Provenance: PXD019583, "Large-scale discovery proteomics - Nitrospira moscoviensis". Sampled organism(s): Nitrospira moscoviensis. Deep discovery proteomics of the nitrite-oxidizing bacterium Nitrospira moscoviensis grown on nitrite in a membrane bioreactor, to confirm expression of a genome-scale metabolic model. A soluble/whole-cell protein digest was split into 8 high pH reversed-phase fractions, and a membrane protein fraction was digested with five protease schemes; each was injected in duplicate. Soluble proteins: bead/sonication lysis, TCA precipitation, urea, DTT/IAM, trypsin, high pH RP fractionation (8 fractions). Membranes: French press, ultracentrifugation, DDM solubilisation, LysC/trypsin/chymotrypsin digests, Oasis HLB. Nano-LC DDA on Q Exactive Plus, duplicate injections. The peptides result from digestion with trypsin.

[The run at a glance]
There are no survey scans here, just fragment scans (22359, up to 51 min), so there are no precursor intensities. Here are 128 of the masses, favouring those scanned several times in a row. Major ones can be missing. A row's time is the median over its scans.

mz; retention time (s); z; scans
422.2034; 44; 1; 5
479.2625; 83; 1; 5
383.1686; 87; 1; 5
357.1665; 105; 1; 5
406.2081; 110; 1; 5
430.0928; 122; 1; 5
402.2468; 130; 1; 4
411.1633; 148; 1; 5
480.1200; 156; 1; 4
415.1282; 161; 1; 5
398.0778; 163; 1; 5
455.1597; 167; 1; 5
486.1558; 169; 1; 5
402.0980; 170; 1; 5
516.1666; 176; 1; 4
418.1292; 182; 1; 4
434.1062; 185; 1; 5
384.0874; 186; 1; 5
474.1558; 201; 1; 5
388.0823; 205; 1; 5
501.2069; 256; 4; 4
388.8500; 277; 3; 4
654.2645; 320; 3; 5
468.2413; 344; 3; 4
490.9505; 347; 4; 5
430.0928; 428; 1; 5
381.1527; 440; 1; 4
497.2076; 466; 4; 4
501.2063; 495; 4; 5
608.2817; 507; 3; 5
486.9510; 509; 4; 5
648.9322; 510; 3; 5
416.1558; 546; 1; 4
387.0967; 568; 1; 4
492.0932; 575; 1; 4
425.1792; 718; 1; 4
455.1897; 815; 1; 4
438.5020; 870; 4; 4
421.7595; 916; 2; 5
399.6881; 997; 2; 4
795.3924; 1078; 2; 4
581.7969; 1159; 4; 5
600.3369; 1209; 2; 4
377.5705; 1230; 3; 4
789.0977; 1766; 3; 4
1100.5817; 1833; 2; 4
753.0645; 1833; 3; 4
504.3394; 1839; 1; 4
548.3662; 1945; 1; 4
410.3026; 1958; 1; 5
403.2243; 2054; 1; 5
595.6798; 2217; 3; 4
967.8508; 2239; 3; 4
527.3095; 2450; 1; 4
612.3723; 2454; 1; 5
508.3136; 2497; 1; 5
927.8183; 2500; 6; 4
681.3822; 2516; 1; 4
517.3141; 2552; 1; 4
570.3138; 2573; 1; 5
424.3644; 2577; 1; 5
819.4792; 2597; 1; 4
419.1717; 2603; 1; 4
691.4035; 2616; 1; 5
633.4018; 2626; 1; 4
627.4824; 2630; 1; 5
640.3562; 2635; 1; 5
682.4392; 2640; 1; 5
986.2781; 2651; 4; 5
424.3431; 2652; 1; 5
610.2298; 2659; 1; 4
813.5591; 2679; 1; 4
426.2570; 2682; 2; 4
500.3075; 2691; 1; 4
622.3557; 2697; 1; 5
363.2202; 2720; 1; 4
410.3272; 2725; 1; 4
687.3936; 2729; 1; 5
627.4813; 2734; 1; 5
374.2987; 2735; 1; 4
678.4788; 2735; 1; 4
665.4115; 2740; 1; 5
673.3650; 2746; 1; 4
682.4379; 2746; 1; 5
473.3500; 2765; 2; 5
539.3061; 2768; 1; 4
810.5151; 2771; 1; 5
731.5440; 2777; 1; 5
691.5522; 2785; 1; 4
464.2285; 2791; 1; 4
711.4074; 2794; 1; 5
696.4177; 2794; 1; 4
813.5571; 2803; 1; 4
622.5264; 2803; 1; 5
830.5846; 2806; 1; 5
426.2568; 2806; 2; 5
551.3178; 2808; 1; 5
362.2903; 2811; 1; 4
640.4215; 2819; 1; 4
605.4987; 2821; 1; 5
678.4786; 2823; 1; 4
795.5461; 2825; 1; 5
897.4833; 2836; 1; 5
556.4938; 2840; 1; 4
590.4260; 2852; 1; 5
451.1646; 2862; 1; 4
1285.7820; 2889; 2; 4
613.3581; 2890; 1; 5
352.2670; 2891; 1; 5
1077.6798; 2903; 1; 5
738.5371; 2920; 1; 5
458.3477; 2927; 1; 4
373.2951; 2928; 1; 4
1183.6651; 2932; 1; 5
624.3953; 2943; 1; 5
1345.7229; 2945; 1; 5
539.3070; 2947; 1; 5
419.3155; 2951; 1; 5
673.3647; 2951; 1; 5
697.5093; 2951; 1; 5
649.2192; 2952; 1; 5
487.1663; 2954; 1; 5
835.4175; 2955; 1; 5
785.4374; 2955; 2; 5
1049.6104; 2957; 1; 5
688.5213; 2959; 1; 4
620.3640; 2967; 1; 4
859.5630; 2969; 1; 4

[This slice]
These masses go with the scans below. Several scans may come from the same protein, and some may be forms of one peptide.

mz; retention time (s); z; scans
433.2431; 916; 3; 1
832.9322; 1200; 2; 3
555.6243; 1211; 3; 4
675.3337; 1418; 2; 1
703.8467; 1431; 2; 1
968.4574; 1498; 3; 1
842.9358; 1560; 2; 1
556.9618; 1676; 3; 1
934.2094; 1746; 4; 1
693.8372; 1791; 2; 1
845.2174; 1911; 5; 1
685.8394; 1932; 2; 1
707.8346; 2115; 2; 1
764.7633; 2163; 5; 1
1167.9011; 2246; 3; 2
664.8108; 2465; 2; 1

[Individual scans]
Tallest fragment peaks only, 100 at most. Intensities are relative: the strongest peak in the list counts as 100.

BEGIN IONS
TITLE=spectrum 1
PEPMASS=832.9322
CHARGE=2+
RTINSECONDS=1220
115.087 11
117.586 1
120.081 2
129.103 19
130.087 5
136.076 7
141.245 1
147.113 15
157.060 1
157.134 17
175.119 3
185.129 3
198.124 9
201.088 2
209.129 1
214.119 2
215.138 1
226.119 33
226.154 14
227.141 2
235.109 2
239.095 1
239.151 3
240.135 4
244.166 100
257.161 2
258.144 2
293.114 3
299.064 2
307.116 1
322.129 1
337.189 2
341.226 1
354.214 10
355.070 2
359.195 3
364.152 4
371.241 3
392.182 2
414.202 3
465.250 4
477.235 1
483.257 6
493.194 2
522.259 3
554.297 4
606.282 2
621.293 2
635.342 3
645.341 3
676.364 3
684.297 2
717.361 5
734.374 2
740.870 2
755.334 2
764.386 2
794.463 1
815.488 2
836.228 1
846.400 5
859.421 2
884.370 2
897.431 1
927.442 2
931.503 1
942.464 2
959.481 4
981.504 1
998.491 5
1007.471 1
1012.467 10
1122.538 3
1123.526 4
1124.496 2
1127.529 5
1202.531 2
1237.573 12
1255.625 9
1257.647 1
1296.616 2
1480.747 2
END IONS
Fragment ions: 147.113 y1+ +K; 244.166 y2+ +P; 359.195 y3+ +D; 522.259 y4+ +Y; 635.342 y5+ +L; 764.386 y6+ +E; 927.442 y7+ +Y; 998.491 y8+ +A; 1127.529 y9+ +E; 1255.625 y10+ +K; 1480.747 y12+ +PQ; 740.870 y12++; 185.129 b2+ +AI; 129.103 y1-H2O+; 130.087 y1-NH3+; 226.154 y2-H2O+; 227.141 y2-NH3+; 157.134 a2+; 198.124 internal PQ-CO; 201.088 internal EA; 226.119 internal PQ; 235.109 internal AY; 240.135 internal KE-H2O; 257.161 internal QK; 258.144 internal KE; 293.114 internal YE; 354.214 internal PQK; 364.152 internal EAY; 392.182 internal LYD; 477.235 internal AYEL; 483.257 internal PQKE; 493.194 internal EAYE; 554.297 internal PQKEA; 717.361 internal PQKEAY; 136.076 imm. Y
Top candidate: AIPQKEAYELYDPK
Assignment confidence: firm
Source protein: Alginate export domain-containing protein (NITMOv2_4425, A0A0K2GIM6)

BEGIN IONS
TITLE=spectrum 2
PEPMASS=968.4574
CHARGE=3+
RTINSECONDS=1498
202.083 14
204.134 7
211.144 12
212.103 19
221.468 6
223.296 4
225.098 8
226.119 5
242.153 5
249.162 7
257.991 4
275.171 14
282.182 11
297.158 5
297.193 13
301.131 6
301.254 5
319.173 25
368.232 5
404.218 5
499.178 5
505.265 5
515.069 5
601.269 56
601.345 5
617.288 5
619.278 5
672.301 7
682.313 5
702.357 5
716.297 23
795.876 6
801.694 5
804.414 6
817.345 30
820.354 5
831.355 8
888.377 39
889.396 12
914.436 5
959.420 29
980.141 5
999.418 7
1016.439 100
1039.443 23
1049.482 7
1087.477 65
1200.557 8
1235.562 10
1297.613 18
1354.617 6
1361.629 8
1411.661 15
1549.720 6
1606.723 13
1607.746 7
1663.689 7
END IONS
Fragment ions: 319.173 y3+ +GSR; 619.278 y6+ +GQD; 716.297 y7+ +N[Ammonia-loss]; 817.345 y8+ +T; 888.377 y9+ +A; 959.420 y10+ +A; 1016.439 y11+ +G; 1087.477 y12+ +A; 1200.557 y13+ +I; 1297.613 y14+ +P; 1354.617 y15+ +G; 1411.661 y16+ +G; 202.083 b2+ +NS; 1039.443 b10+; 1235.562 b12+ +PV; 1549.720 b16+; 1606.723 b17+ +G; 601.269 y6-H2O+; 999.418 y11-NH3+; 211.144 internal PI; 212.103 internal GGP; 225.098 internal HS; 282.182 internal PIA
Top candidate: NSEGDLAQHSPVGSLGGPIAGAATN[Ammonia-loss]GQDGSR
Assignment confidence: fair
Source protein: Alginate export domain-containing protein (NITMOv2_4425, A0A0K2GIM6), if the peptide is right

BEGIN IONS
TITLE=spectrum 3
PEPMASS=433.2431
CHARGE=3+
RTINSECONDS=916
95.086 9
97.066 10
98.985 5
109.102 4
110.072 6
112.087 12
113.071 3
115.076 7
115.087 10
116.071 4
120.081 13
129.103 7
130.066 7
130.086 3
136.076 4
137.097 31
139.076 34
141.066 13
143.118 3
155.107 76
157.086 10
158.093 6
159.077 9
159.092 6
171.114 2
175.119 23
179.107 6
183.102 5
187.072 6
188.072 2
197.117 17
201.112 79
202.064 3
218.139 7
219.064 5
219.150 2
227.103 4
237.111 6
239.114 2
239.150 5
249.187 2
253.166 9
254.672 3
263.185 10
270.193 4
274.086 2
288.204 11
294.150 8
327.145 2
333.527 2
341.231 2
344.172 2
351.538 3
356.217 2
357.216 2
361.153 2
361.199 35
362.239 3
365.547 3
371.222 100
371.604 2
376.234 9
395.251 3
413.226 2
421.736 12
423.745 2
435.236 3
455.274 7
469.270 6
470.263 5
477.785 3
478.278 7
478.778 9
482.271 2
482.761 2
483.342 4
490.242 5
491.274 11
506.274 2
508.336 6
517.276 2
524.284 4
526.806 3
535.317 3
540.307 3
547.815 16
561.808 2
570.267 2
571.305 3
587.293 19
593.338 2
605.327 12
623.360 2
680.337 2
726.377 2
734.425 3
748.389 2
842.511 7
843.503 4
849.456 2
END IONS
Fragment ions: 175.119 y1+ +R; 361.199 y2+ +W; 490.242 y3+ +E; 587.293 y4+ +P; 294.150 y4++; 421.736 y6++ +VR; 333.527 y7+++ +R; 371.222 y8+++ +L; 187.072 b2+ +AD; 356.217 b6++; 469.270 b8++ +PE; 158.093 y1-NH3+; 344.172 y2-NH3+; 237.111 y3-NH3++; 570.267 y4-NH3+; 726.377 y5-NH3+; 413.226 y6-NH3++; 491.274 y7-NH3++; 547.815 y8-NH3++; 605.327 y9-NH3++; 159.077 a2+; 482.271 internal VRPE; 112.087 imm. R-NH3; 159.092 imm. W
Top candidate: ADLRVRPEWR
Assignment confidence: firm
Source protein: Alginate export domain-containing protein (NITMOv2_4425, A0A0K2GIM6)

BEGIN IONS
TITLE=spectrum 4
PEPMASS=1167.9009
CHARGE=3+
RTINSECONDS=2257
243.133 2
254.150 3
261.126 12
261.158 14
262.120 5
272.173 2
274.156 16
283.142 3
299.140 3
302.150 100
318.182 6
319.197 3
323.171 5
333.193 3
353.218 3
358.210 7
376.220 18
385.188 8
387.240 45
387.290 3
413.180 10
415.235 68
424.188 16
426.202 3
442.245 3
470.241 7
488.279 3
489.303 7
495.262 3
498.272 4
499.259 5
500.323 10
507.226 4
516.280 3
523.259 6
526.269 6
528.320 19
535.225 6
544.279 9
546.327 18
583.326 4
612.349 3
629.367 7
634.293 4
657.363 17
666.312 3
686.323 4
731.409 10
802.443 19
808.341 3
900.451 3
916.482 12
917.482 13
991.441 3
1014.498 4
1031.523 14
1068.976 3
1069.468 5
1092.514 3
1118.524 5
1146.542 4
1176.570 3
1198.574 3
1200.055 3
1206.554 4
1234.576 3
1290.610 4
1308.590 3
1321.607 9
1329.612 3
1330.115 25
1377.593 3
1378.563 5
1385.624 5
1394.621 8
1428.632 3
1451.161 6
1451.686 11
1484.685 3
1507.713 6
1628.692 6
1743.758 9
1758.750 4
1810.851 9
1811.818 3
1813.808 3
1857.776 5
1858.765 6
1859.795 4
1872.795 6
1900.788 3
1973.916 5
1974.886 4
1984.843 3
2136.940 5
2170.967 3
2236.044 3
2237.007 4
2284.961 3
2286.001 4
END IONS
Fragment ions: 319.197 y3+ +TAK; 376.220 y4+ +G; 489.303 y5+ +L; 546.327 y6+ +G; 731.409 y8+ +GQ; 802.443 y9+ +A; 916.482 y10+ +N; 1031.523 y11+ +D; 1146.542 y12+ +N[Deamidated]; 1290.610 y14+ +GS; 1810.851 y18+; 1973.916 y19+ +Y; 2136.940 y20+ +Y; 1068.976 y20++; 2236.044 y21+ +V; 1118.524 y21++; 1200.055 y22++ +Y; 1330.115 y24++ +PY; 1394.621 y25++ +E; 1451.161 y26++ +I; 1507.713 y27++ +L; 358.210 y4-H2O+; 528.320 y6-H2O+; 657.363 y7-NH3+; 1014.498 y11-NH3+; 1321.607 y24-NH3++; 1385.624 y25-H2O++; 323.171 b4-H2O+; 470.241 b5-H2O+; 583.326 b6-H2O+; 254.150 internal VPG; 302.150 internal PGF; 318.182 internal GFL; 415.235 internal PGFL; 424.188 internal PYY; 426.202 internal YYV; 523.259 internal PYYV; 686.323 internal PYYVY; 917.482 y10+ M+1
Top candidate: SVPGFLIEPYYVYYSNRYGSN[Deamidated]DNAGQGLGTAK
Assignment confidence: good
Lower-ranked matches: SVPGFLIEPYYVYYSNRYGSNDN[Deamidated]AGQGLGTAK [speculative]
Too few site-determining ions to place the modification firmly.
Source protein: Alginate export domain-containing protein (NITMOv2_4425, A0A0K2GIM6)

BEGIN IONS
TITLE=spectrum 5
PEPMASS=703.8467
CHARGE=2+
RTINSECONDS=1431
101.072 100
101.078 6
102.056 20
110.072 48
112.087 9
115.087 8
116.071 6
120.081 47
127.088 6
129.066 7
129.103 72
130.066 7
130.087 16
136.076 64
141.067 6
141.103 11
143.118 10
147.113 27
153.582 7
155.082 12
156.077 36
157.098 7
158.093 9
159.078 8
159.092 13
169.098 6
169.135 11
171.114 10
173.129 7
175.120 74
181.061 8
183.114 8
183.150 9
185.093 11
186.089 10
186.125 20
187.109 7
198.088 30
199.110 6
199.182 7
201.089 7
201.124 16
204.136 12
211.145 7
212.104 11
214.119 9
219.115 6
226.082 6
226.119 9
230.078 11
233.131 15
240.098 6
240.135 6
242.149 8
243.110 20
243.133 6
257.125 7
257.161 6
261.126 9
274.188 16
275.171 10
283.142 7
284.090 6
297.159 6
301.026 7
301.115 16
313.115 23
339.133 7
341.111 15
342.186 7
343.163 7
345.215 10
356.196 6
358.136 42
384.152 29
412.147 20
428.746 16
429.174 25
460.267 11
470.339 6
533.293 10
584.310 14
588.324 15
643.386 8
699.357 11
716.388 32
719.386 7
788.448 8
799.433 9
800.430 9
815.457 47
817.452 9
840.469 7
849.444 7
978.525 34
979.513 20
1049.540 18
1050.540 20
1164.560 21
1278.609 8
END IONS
Fragment ions: 175.120 y1+ +R; 274.188 y2+ +V; 460.267 y3+ +W; 588.324 y4+ +Q; 716.388 y5+ +Q; 815.457 y6+ +V; 978.525 y7+ +Y; 1049.540 y8+ +A; 1164.560 y9+ +D; 1278.609 y10+ +N; 129.066 b1+ +[Carbamidomethyl]-A; 243.110 b2+ +N; 358.136 b3+ +D; 429.174 b4+ +A; 158.093 y1-NH3+; 257.161 y2-NH3+; 699.357 y5-NH3+; 226.082 b2-NH3+; 341.111 b3-NH3+; 412.147 b4-NH3+; 101.072 a1+; 301.115 internal NDA; 356.196 internal VQQ; 112.087 imm. R-NH3; 136.076 imm. Y; 159.092 imm. W; 1050.540 y8+ M+1
Top candidate: [Carbamidomethyl]-ANDAYVQQWVR
Assignment confidence: good
Source protein: Alginate export domain-containing protein (NITMOv2_4425, A0A0K2GIM6)

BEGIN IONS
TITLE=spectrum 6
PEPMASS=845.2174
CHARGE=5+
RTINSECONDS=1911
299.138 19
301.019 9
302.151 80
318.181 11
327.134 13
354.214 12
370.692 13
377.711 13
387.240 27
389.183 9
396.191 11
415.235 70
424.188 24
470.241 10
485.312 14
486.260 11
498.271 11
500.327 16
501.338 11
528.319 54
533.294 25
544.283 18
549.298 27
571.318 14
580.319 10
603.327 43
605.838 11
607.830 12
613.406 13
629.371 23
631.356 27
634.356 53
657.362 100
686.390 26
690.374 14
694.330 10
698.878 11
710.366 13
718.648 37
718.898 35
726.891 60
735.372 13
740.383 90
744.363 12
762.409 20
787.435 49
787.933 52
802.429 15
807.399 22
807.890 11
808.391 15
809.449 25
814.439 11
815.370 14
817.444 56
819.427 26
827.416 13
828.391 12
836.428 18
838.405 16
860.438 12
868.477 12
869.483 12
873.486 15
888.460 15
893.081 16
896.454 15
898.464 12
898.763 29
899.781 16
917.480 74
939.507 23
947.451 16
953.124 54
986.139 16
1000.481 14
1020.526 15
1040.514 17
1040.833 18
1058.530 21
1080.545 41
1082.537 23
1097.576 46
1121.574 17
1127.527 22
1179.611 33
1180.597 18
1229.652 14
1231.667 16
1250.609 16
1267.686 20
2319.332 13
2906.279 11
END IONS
Fragment ions: 603.327 y5+; 740.383 y6+ +H; 370.692 y6++; 868.477 y7+ +K; 939.507 y8+ +A; 1097.576 y10+ +GT; 549.298 y10++; 605.838 y11++ +L; 1267.686 y12+ +G; 634.356 y12++; 726.891 y14++ +GQ; 762.409 y15++ +A; 819.427 y16++ +N; 898.763 y25+++; 953.124 y26+++ +Y; 986.139 y27+++ +V; 1040.514 y28+++ +Y; 1080.545 y10-NH3+; 470.241 b5-H2O+; 302.151 internal PGF; 318.181 internal GFL; 415.235 internal PGFL; 424.188 internal PYY; 528.319 internal PGFLI; 657.362 internal PGFLIE; 869.483 y7+ M+1
Top candidate: SVPGFLIEPYYVYYSNRYGSNDNAGQGLGTAKHSNQVR
Assignment confidence: good
Source protein: Alginate export domain-containing protein (NITMOv2_4425, A0A0K2GIM6)

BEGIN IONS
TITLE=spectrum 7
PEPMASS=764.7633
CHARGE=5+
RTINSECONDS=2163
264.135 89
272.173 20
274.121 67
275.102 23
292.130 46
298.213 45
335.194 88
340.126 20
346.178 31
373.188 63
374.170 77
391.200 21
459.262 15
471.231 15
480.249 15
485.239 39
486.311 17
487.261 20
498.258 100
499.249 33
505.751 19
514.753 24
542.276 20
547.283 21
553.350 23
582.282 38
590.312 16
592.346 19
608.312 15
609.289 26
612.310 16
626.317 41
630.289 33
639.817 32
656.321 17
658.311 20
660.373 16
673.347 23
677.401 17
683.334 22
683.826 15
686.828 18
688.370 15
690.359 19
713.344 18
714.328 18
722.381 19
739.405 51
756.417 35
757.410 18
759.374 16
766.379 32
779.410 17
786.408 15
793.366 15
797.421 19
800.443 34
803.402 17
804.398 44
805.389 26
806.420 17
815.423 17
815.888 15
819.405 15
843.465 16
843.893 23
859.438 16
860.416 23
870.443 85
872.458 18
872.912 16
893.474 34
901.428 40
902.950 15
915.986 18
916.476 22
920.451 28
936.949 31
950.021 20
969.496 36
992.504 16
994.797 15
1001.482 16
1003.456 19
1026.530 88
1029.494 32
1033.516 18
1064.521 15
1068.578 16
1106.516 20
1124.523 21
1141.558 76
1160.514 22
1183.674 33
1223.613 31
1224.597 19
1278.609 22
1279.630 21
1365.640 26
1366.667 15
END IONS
Fragment ions: 335.194 y3+ +STK; 498.258 y4+ +Y; 626.317 y5+ +Q; 739.405 y6+ +L; 870.443 y7+ +M; 969.496 y8+ +V; 1026.530 y9+ +G; 1141.558 y10+ +D; 1278.609 y11+ +H; 639.817 y11++; 1365.640 y12+ +S; 683.334 y12++; 793.366 y14++ +GY; 843.893 y15++ +T; 1160.514 y20++; 292.130 b2+ +QY; 391.200 b3+ +V; 480.249 b8++; 608.312 y5-H2O+; 609.289 y5-NH3+; 722.381 y6-NH3+; 1124.523 y10-NH3+; 274.121 b2-H2O+; 275.102 b2-NH3+; 373.188 b3-H2O+; 374.170 b3-NH3+; 487.261 b4-NH3+; 690.359 b6-H2O+; 804.398 b7-H2O+; 805.389 b7-NH3+; 471.231 b8-H2O++; 1029.494 b9-NH3+; 514.753 b9-H2O++; 673.347 b12-H2O++; 815.888 b14-NH3++; 872.912 b15-H2O++; 1001.482 b17-H2O++; 264.135 a2+; 340.126 internal SHD
Top candidate: QYVIFGNHSLFGHFDWANTGYSHDGVMLQYSTK
Assignment confidence: firm
Source protein: Alginate export domain-containing protein (NITMOv2_4425, A0A0K2GIM6)

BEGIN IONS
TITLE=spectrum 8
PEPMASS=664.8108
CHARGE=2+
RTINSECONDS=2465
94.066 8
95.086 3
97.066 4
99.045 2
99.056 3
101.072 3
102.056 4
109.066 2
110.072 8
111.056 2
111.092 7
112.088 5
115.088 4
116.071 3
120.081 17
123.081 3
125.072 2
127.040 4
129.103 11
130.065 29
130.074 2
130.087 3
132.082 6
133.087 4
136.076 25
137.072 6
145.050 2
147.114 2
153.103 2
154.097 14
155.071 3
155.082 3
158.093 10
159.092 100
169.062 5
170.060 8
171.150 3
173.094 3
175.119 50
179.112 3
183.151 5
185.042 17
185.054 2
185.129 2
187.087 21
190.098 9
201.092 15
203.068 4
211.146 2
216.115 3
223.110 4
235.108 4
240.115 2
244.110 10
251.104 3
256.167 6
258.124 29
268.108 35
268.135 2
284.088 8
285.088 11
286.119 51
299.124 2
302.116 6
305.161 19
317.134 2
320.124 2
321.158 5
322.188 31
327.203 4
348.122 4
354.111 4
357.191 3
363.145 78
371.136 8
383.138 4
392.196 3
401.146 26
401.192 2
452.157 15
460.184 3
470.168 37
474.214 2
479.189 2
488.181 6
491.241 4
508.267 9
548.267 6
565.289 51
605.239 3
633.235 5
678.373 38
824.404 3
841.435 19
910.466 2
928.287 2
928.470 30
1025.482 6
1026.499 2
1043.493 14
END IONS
Fragment ions: 175.119 y1+ +R; 322.188 y2+ +F; 508.267 y3+ +W; 565.289 y4+ +G; 678.373 y5+ +L; 841.435 y6+ +Y; 928.470 y7+ +S; 1043.493 y8+ +D; 286.119 b2+ +[Formyl]-AW; 401.146 b3+ +D; 488.181 b4+ +S; 158.093 y1-NH3+; 305.161 y2-NH3+; 491.241 y3-NH3+; 548.267 y4-NH3+; 824.404 y6-NH3+; 910.466 y7-H2O+; 1025.482 y8-H2O+; 268.108 b2-H2O+; 383.138 b3-H2O+; 470.168 b4-H2O+; 633.235 b5-H2O+; 258.124 a2+; 460.184 a4+; 185.054 internal DS-H2O; 203.068 internal DS; 216.115 internal GW-CO; 223.110 internal SY-CO; 244.110 internal GW; 251.104 internal SY; 302.116 internal WD; 357.191 internal LGW; 112.088 imm. R-NH3; 120.081 imm. F; 136.076 imm. Y; 159.092 imm. W
Top candidate: [Formyl]-AWDSYLGWFR
Assignment confidence: good
Source protein: Alginate export domain-containing protein (NITMOv2_4425, A0A0K2GIM6)

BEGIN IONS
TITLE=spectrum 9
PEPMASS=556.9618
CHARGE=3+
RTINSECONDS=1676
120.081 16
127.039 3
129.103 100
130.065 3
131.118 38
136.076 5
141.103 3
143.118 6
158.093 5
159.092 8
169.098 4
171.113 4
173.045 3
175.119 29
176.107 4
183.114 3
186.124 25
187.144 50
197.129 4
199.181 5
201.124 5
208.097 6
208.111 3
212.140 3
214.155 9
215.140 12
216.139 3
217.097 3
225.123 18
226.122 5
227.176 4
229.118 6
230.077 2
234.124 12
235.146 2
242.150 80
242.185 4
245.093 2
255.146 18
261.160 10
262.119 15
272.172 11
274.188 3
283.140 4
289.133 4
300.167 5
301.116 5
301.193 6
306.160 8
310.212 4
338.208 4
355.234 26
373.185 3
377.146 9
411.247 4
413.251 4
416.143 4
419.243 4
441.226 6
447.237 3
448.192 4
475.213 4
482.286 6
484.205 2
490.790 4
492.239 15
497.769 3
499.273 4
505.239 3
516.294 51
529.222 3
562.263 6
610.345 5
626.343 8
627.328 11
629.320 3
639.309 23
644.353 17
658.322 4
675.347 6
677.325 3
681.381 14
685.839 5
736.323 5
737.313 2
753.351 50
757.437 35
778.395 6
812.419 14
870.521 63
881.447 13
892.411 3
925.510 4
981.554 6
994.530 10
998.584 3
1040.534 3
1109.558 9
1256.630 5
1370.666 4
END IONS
Fragment ions: 175.119 y1+ +R; 306.160 y2+ +M; 492.239 y3+ +W; 639.309 y4+ +F; 753.351 y5+ +N; 881.447 y6+ +K; 441.226 y6++; 994.530 y7+ +L; 497.769 y7++; 1109.558 y8+ +D; 1256.630 y9+ +F; 1370.666 y10+ +N; 685.839 y10++; 778.395 y12++ +GK; 171.113 b2+ +IG; 413.251 b4+ +KN; 675.347 b6+ +FD; 158.093 y1-NH3+; 289.133 y2-NH3+; 475.213 y3-NH3+; 736.323 y5-NH3+; 677.325 y10-NH3++; 141.103 b3-H2O++; 658.322 b6-NH3+; 143.118 a2+; 300.167 internal GKN; 377.146 internal NFD; 447.237 internal GKNF; 505.239 internal KNFD; 120.081 imm. F; 159.092 imm. W
Top candidate: IGKNFDLKNFWMR
Assignment confidence: firm
Source protein: Alginate export domain-containing protein (NITMOv2_4425, A0A0K2GIM6)
Probably mixed in: LQLLQPFPR, charge 2, m/z 556.34; its peaks: 242.150 b2+; 272.172 y2+; 355.234 b3+; 419.243 y3+; 516.294 y4+; 644.353 y5+; 757.437 y6+; 870.521 y7+; 998.584 y8+

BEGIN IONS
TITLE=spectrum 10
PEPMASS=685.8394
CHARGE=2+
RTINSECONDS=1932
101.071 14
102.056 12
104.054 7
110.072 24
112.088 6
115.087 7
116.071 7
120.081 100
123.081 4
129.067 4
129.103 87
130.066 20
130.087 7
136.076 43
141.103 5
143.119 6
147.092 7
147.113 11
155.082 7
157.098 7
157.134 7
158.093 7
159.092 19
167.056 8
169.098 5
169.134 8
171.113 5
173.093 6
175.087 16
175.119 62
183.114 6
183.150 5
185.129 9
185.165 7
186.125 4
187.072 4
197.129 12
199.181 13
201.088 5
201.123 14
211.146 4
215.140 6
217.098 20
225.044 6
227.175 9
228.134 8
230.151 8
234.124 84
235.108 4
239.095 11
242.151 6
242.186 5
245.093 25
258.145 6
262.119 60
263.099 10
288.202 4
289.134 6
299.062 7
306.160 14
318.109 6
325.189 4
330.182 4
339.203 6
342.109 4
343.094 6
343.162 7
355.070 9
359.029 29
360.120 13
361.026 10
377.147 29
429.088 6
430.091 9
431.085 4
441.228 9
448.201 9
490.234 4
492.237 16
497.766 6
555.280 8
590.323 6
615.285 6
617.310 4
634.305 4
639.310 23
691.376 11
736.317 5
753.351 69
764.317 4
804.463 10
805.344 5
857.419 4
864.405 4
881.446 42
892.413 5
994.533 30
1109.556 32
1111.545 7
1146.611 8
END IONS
Relative to scan 9, this peptide measures about 298.20 Da lighter. The peaks in common include that scan's y3+, y4+, y5+, y6+, y6++, y7+, y7++ and y8+. Shifted by that mass: that scan's b6+ to 377.147 (b3+ here).
Fragment ions: 175.119 y1+ +R; 306.160 y2+ +M; 492.237 y3+ +W; 639.310 y4+ +F; 753.351 y5+ +N; 881.446 y6+ +K; 441.228 y6++; 994.533 y7+ +L; 497.766 y7++; 1109.556 y8+ +D; 555.280 y8++; 262.119 b2+ +NF; 377.147 b3+ +D; 490.234 b4+ +L; 158.093 y1-NH3+; 289.134 y2-NH3+; 245.093 b2-NH3+; 360.120 b3-NH3+; 234.124 a2+; 242.186 internal LK; 448.201 internal NFW; 104.054 imm. M; 112.088 imm. R-NH3; 120.081 imm. F; 159.092 imm. W
Top candidate: NFDLKNFWMR
Assignment confidence: firm
Source protein: Alginate export domain-containing protein (NITMOv2_4425, A0A0K2GIM6)

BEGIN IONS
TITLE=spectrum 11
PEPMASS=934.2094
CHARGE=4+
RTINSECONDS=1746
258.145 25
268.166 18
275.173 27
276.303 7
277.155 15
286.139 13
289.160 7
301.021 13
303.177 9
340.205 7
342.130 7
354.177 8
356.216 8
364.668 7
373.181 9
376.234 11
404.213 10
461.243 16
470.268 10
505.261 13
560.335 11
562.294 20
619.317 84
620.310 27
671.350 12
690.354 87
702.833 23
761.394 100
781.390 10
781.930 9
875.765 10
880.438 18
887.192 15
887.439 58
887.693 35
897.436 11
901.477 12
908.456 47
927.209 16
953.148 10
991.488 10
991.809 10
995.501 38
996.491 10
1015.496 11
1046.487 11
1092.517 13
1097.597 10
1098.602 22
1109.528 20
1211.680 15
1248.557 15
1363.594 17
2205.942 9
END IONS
Fragment ions: 289.160 y2+ +NR; 461.243 y4+ +AT; 562.294 y5+ +T; 619.317 y6+ +G; 690.354 y7+ +A; 761.394 y8+ +A; 908.456 y9+ +F; 995.501 y10+ +S; 1109.528 y11+ +N; 887.693 y34++++; 356.216 b6++; 875.765 b25+++; 991.809 b28+++ +NSF; 1015.496 b29+++ +A; 373.181 y3-NH3+; 1092.517 y11-NH3+; 268.166 internal PIG
Top candidate: ADLRVRPEWRNNVCFGGGVPIGGACNSFAAGTATNR
Assignment confidence: good
Source protein: Alginate export domain-containing protein (NITMOv2_4425, A0A0K2GIM6)

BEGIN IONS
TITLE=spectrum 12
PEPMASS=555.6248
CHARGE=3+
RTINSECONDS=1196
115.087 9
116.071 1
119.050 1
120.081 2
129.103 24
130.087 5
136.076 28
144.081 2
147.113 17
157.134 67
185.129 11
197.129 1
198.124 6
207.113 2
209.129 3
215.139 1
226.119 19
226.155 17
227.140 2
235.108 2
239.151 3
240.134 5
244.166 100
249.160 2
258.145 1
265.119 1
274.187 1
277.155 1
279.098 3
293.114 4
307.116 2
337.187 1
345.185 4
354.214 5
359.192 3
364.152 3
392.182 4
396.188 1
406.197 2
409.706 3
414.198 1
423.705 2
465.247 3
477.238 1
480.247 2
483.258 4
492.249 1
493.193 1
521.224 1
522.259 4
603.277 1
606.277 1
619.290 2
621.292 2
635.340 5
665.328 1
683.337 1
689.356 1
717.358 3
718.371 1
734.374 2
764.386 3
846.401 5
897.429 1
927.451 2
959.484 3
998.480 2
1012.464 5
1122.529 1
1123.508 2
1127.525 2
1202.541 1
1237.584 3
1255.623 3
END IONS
Same neutral mass as scan 1, at another charge and at about the same time. The peaks in common include that scan's y3+, y4+, y5+, y6+, y7+, y8+, y9+ and y10+.
Fragment ions: 147.113 y1+ +K; 244.166 y2+ +P; 359.192 y3+ +D; 522.259 y4+ +Y; 635.340 y5+ +L; 764.386 y6+ +E; 927.451 y7+ +Y; 998.480 y8+ +A; 1127.525 y9+ +E; 1255.623 y10+ +K; 185.129 b2+ +AI; 129.103 y1-H2O+; 130.087 y1-NH3+; 226.155 y2-H2O+; 227.140 y2-NH3+; 683.337 y11-H2O++; 157.134 a2+; 198.124 internal PQ-CO; 207.113 internal AY-CO; 226.119 internal PQ; 235.108 internal AY; 240.134 internal KE-H2O; 249.160 internal LY-CO; 258.145 internal KE; 265.119 internal YE-CO; 277.155 internal LY; 279.098 internal YD; 293.114 internal YE; 354.214 internal PQK; 364.152 internal EAY; 392.182 internal LYD; 406.197 internal YEL; 477.238 internal AYEL; 483.258 internal PQKE; 492.249 internal KEAY; 493.193 internal EAYE; 521.224 internal ELYD; 717.358 internal PQKEAY; 136.076 imm. Y
Top candidate: AIPQKEAYELYDPK
Assignment confidence: firm
Source protein: Alginate export domain-containing protein (NITMOv2_4425, A0A0K2GIM6)

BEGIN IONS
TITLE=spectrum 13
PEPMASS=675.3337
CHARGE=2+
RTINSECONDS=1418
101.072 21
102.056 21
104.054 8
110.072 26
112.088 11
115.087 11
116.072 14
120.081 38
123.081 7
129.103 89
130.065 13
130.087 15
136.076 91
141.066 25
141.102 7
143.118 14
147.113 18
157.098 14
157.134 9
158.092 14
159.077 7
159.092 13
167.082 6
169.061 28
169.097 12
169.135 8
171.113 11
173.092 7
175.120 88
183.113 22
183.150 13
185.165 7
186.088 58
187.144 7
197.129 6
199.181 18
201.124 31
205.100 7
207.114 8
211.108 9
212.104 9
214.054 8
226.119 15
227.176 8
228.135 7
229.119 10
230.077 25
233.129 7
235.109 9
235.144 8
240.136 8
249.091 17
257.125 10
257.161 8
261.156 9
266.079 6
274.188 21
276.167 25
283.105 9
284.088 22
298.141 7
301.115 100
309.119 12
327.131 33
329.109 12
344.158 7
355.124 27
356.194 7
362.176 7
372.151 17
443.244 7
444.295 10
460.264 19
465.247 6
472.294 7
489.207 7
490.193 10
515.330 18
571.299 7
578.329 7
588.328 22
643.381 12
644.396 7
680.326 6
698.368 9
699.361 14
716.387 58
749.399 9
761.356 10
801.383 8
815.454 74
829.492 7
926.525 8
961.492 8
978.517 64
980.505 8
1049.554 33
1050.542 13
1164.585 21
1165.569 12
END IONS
Against scan 5, the neutral mass is about 57.03 Da lighter. Recurring here: that scan's y2+, y3+, y4+, y5+, y6+, y7+, y8+ and y9+. Moved by the same mass: scan 5's b2+ to 186.088, b3+ to 301.115, b4+ to 372.151.
Fragment ions: 175.120 y1+ +R; 274.188 y2+ +V; 460.264 y3+ +W; 588.328 y4+ +Q; 716.387 y5+ +Q; 815.454 y6+ +V; 978.517 y7+ +Y; 1049.554 y8+ +A; 1164.585 y9+ +D; 186.088 b2+ +AN; 301.115 b3+ +D; 372.151 b4+ +A; 257.161 y2-NH3+; 443.244 y3-NH3+; 571.299 y4-NH3+; 699.361 y5-NH3+; 961.492 y7-NH3+; 169.061 b2-NH3+; 283.105 b3-H2O+; 284.088 b3-NH3+; 355.124 b4-NH3+; 158.092 a2+; 344.158 a4+; 207.114 internal AY-CO; 228.135 internal VQ; 230.077 internal ND; 235.109 internal AY; 257.125 internal QQ; 356.194 internal VQQ; 101.072 imm. Q; 112.088 imm. R-NH3; 136.076 imm. Y; 159.092 imm. W
Top candidate: ANDAYVQQWVR
Assignment confidence: firm
Source protein: Alginate export domain-containing protein (NITMOv2_4425, A0A0K2GIM6)

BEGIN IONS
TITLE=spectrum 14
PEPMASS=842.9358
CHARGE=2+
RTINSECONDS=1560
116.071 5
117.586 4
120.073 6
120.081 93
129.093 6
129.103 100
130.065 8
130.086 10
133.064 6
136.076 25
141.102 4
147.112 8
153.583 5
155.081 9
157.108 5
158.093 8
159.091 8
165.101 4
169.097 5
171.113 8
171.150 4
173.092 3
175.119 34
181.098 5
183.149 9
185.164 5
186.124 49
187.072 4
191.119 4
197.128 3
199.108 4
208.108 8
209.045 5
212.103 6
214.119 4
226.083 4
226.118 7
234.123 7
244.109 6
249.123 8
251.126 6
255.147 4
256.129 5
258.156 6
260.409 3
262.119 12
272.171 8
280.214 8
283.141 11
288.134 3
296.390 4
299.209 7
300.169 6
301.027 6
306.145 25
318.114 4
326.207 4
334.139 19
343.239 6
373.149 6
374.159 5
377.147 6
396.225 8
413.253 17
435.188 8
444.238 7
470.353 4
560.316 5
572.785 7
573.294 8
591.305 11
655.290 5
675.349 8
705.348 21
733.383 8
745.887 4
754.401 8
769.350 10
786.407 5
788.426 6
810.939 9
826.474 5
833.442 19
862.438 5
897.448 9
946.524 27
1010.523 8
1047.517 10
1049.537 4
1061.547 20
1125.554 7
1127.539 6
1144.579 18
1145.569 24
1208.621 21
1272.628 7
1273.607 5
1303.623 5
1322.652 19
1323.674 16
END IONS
Compared with scan 9, the neutral mass is about 15.99 Da heavier. Recurring here: that scan's b2+, b4+, b6+ and y1+. Moved by the same mass: that scan's y4+ to 655.290, y5+ to 769.350, y6+ to 897.448, y7+ to 1010.523, y8+ to 1125.554.
Fragment ions: 175.119 y1+ +R; 655.290 y4+ +FWM[Oxidation]; 769.350 y5+ +N; 897.448 y6+ +K; 1010.523 y7+ +L; 1125.554 y8+ +D; 1272.628 y9+ +F; 786.407 y12++ +GKN; 171.113 b2+ +IG; 299.209 b3+ +K; 413.253 b4+ +N; 560.316 b5+ +F; 675.349 b6+ +D; 788.426 b7+ +L; 157.108 y1-H2O+; 158.093 y1-NH3+; 258.156 y2-CH4SO+; 444.238 y3-CH4SO+; 591.305 y4-CH4SO+; 705.348 y5-CH4SO+; 833.442 y6-CH4SO+; 946.524 y7-CH4SO+; 1208.621 y9-CH4SO+; 754.401 y12-CH4SO++; 396.225 b4-NH3+; 810.939 prec-CH4SO++; 300.169 internal GKN; 377.147 internal NFD; 120.081 imm. F; 159.091 imm. W
Top candidate: IGKNFDLKNFWM[Oxidation]R
Assignment confidence: firm
Source protein: Alginate export domain-containing protein (NITMOv2_4425, A0A0K2GIM6)

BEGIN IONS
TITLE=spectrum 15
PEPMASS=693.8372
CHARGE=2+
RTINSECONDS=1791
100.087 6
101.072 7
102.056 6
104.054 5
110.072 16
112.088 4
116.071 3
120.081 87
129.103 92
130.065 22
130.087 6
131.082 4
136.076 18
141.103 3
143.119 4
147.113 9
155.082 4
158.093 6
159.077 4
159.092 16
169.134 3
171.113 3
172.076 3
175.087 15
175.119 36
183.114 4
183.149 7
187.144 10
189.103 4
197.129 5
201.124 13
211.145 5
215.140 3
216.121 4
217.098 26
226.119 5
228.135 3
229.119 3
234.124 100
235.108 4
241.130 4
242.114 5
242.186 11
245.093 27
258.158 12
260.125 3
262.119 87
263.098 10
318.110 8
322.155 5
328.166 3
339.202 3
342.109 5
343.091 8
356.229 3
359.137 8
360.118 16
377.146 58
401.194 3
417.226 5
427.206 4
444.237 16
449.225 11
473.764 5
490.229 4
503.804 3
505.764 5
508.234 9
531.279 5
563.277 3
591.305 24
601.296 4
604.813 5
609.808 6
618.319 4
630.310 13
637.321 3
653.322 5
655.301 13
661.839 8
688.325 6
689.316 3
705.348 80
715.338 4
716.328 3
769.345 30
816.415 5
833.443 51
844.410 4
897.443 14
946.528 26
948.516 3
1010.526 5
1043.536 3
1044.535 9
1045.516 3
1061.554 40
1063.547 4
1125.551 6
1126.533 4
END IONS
Compared with scan 10, this peptide measures about 16.00 Da heavier. Recurring here: scan 10's b2+, b3+, b4+ and y1+. Moved by the same mass: scan 10's y2+ to 322.155, y3+ to 508.234, y4+ to 655.301, y5+ to 769.345, y6+ to 897.443.
Fragment ions: 175.119 y1+ +R; 322.155 y2+ +M[Oxidation]; 508.234 y3+ +W; 655.301 y4+ +F; 769.345 y5+ +N; 897.443 y6+ +K; 449.225 y6++; 1010.526 y7+ +L; 505.764 y7++; 1125.551 y8+ +D; 563.277 y8++; 262.119 b2+ +NF; 377.146 b3+ +D; 490.229 b4+ +L; 618.319 b5+ +K; 158.093 y1-NH3+; 258.158 y2-CH4SO+; 444.237 y3-CH4SO+; 591.305 y4-CH4SO+; 705.348 y5-CH4SO+; 833.443 y6-CH4SO+; 417.226 y6-CH4SO++; 946.528 y7-CH4SO+; 473.764 y7-CH4SO++; 1061.554 y8-CH4SO+; 531.279 y8-CH4SO++; 245.093 b2-NH3+; 359.137 b3-H2O+; 360.118 b3-NH3+; 601.296 b5-NH3+; 715.338 b6-NH3+; 234.124 a2+; 661.839 prec-CH4SO++; 201.124 internal DL-CO; 229.119 internal DL; 242.186 internal LK; 356.229 internal LKN; 104.054 imm. M; 112.088 imm. R-NH3; 120.081 imm. F; 159.092 imm. W
Top candidate: NFDLKNFWM[Oxidation]R
Assignment confidence: firm
Source protein: Alginate export domain-containing protein (NITMOv2_4425, A0A0K2GIM6)

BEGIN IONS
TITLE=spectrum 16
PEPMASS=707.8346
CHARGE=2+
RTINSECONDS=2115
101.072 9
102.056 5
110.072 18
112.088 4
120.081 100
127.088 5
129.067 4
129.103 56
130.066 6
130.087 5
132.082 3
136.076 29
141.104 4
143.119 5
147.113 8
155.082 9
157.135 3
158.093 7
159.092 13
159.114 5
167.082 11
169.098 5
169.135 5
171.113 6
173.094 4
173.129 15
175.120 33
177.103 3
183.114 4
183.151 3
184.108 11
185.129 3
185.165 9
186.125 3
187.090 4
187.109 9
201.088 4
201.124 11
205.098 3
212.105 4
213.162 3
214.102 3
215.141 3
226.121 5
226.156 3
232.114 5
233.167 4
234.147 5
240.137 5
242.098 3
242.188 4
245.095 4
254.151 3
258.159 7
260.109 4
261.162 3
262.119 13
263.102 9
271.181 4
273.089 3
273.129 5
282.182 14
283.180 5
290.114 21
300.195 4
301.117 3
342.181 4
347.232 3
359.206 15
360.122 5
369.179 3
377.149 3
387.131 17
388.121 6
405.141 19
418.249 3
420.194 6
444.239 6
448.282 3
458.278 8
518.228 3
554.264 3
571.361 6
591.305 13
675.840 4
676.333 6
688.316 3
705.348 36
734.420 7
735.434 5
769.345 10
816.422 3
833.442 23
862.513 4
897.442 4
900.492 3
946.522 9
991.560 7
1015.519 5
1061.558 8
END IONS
Compared with scan 15, the neutral mass is about 27.99 Da heavier. The peaks in common include scan 15's y1+, y5+ and y6+. Shifted by that mass: that scan's b2+ to 290.114, b3+ to 405.141, b4+ to 518.228.
Fragment ions: 175.120 y1+ +R; 769.345 y5+; 897.442 y6+ +K; 290.114 b2+ +[Formyl]-NF; 405.141 b3+ +D; 518.228 b4+ +L; 158.093 y1-NH3+; 258.159 y2-CH4SO+; 444.239 y3-CH4SO+; 591.305 y4-CH4SO+; 705.348 y5-CH4SO+; 833.442 y6-CH4SO+; 946.522 y7-CH4SO+; 1061.558 y8-CH4SO+; 273.089 b2-NH3+; 387.131 b3-H2O+; 262.119 a2+; 377.149 a3+; 112.088 imm. R-NH3; 120.081 imm. F; 159.092 imm. W
Top candidate: [Formyl]-NFDLKNFWM[Oxidation]R
Assignment confidence: tentative
Source protein: Alginate export domain-containing protein (NITMOv2_4425, A0A0K2GIM6), if the peptide is right

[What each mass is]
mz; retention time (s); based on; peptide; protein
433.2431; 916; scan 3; ADLRVRPEWR; Alginate export domain-containing protein (A0A0K2GIM6)
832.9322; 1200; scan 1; AIPQKEAYELYDPK; Alginate export domain-containing protein (A0A0K2GIM6)
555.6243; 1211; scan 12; AIPQKEAYELYDPK; Alginate export domain-containing protein (A0A0K2GIM6)
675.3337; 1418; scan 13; ANDAYVQQWVR; Alginate export domain-containing protein (A0A0K2GIM6)
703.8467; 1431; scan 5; [Carbamidomethyl]-ANDAYVQQWVR; Alginate export domain-containing protein (A0A0K2GIM6)
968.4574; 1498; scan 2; NSEGDLAQHSPVGSLGGPIAGAATN[Ammonia-loss]GQDGSR (uncertain); Alginate export domain-containing protein (A0A0K2GIM6), if the peptide is right
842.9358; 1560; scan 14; IGKNFDLKNFWM[Oxidation]R; Alginate export domain-containing protein (A0A0K2GIM6)
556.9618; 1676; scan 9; IGKNFDLKNFWMR; Alginate export domain-containing protein (A0A0K2GIM6)
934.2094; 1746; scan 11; ADLRVRPEWRNNVCFGGGVPIGGACNSFAAGTATNR; Alginate export domain-containing protein (A0A0K2GIM6)
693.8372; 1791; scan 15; NFDLKNFWM[Oxidation]R; Alginate export domain-containing protein (A0A0K2GIM6)
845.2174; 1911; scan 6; SVPGFLIEPYYVYYSNRYGSNDNAGQGLGTAKHSNQVR; Alginate export domain-containing protein (A0A0K2GIM6)
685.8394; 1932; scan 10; NFDLKNFWMR; Alginate export domain-containing protein (A0A0K2GIM6)
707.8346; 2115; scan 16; [Formyl]-NFDLKNFWM[Oxidation]R (uncertain); Alginate export domain-containing protein (A0A0K2GIM6), if the peptide is right
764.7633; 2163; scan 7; QYVIFGNHSLFGHFDWANTGYSHDGVMLQYSTK; Alginate export domain-containing protein (A0A0K2GIM6)
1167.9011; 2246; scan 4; SVPGFLIEPYYVYYSNRYGSN[Deamidated]DNAGQGLGTAK (site uncertain); Alginate export domain-containing protein (A0A0K2GIM6)
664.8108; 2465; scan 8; [Formyl]-AWDSYLGWFR; Alginate export domain-containing protein (A0A0K2GIM6)

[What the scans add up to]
- Scans 1, 3, 4, 5, 6, 7, 8, 9, 10, 11, 12, 13, 14 and 15: 10 peptides of Alginate export domain-containing protein (NITMOv2_4425, A0A0K2GIM6). These scans cover residues 54-116, 122-132, 220-262 and 306-343 of its 568 residues. Scans 2 and 16 may belong here too.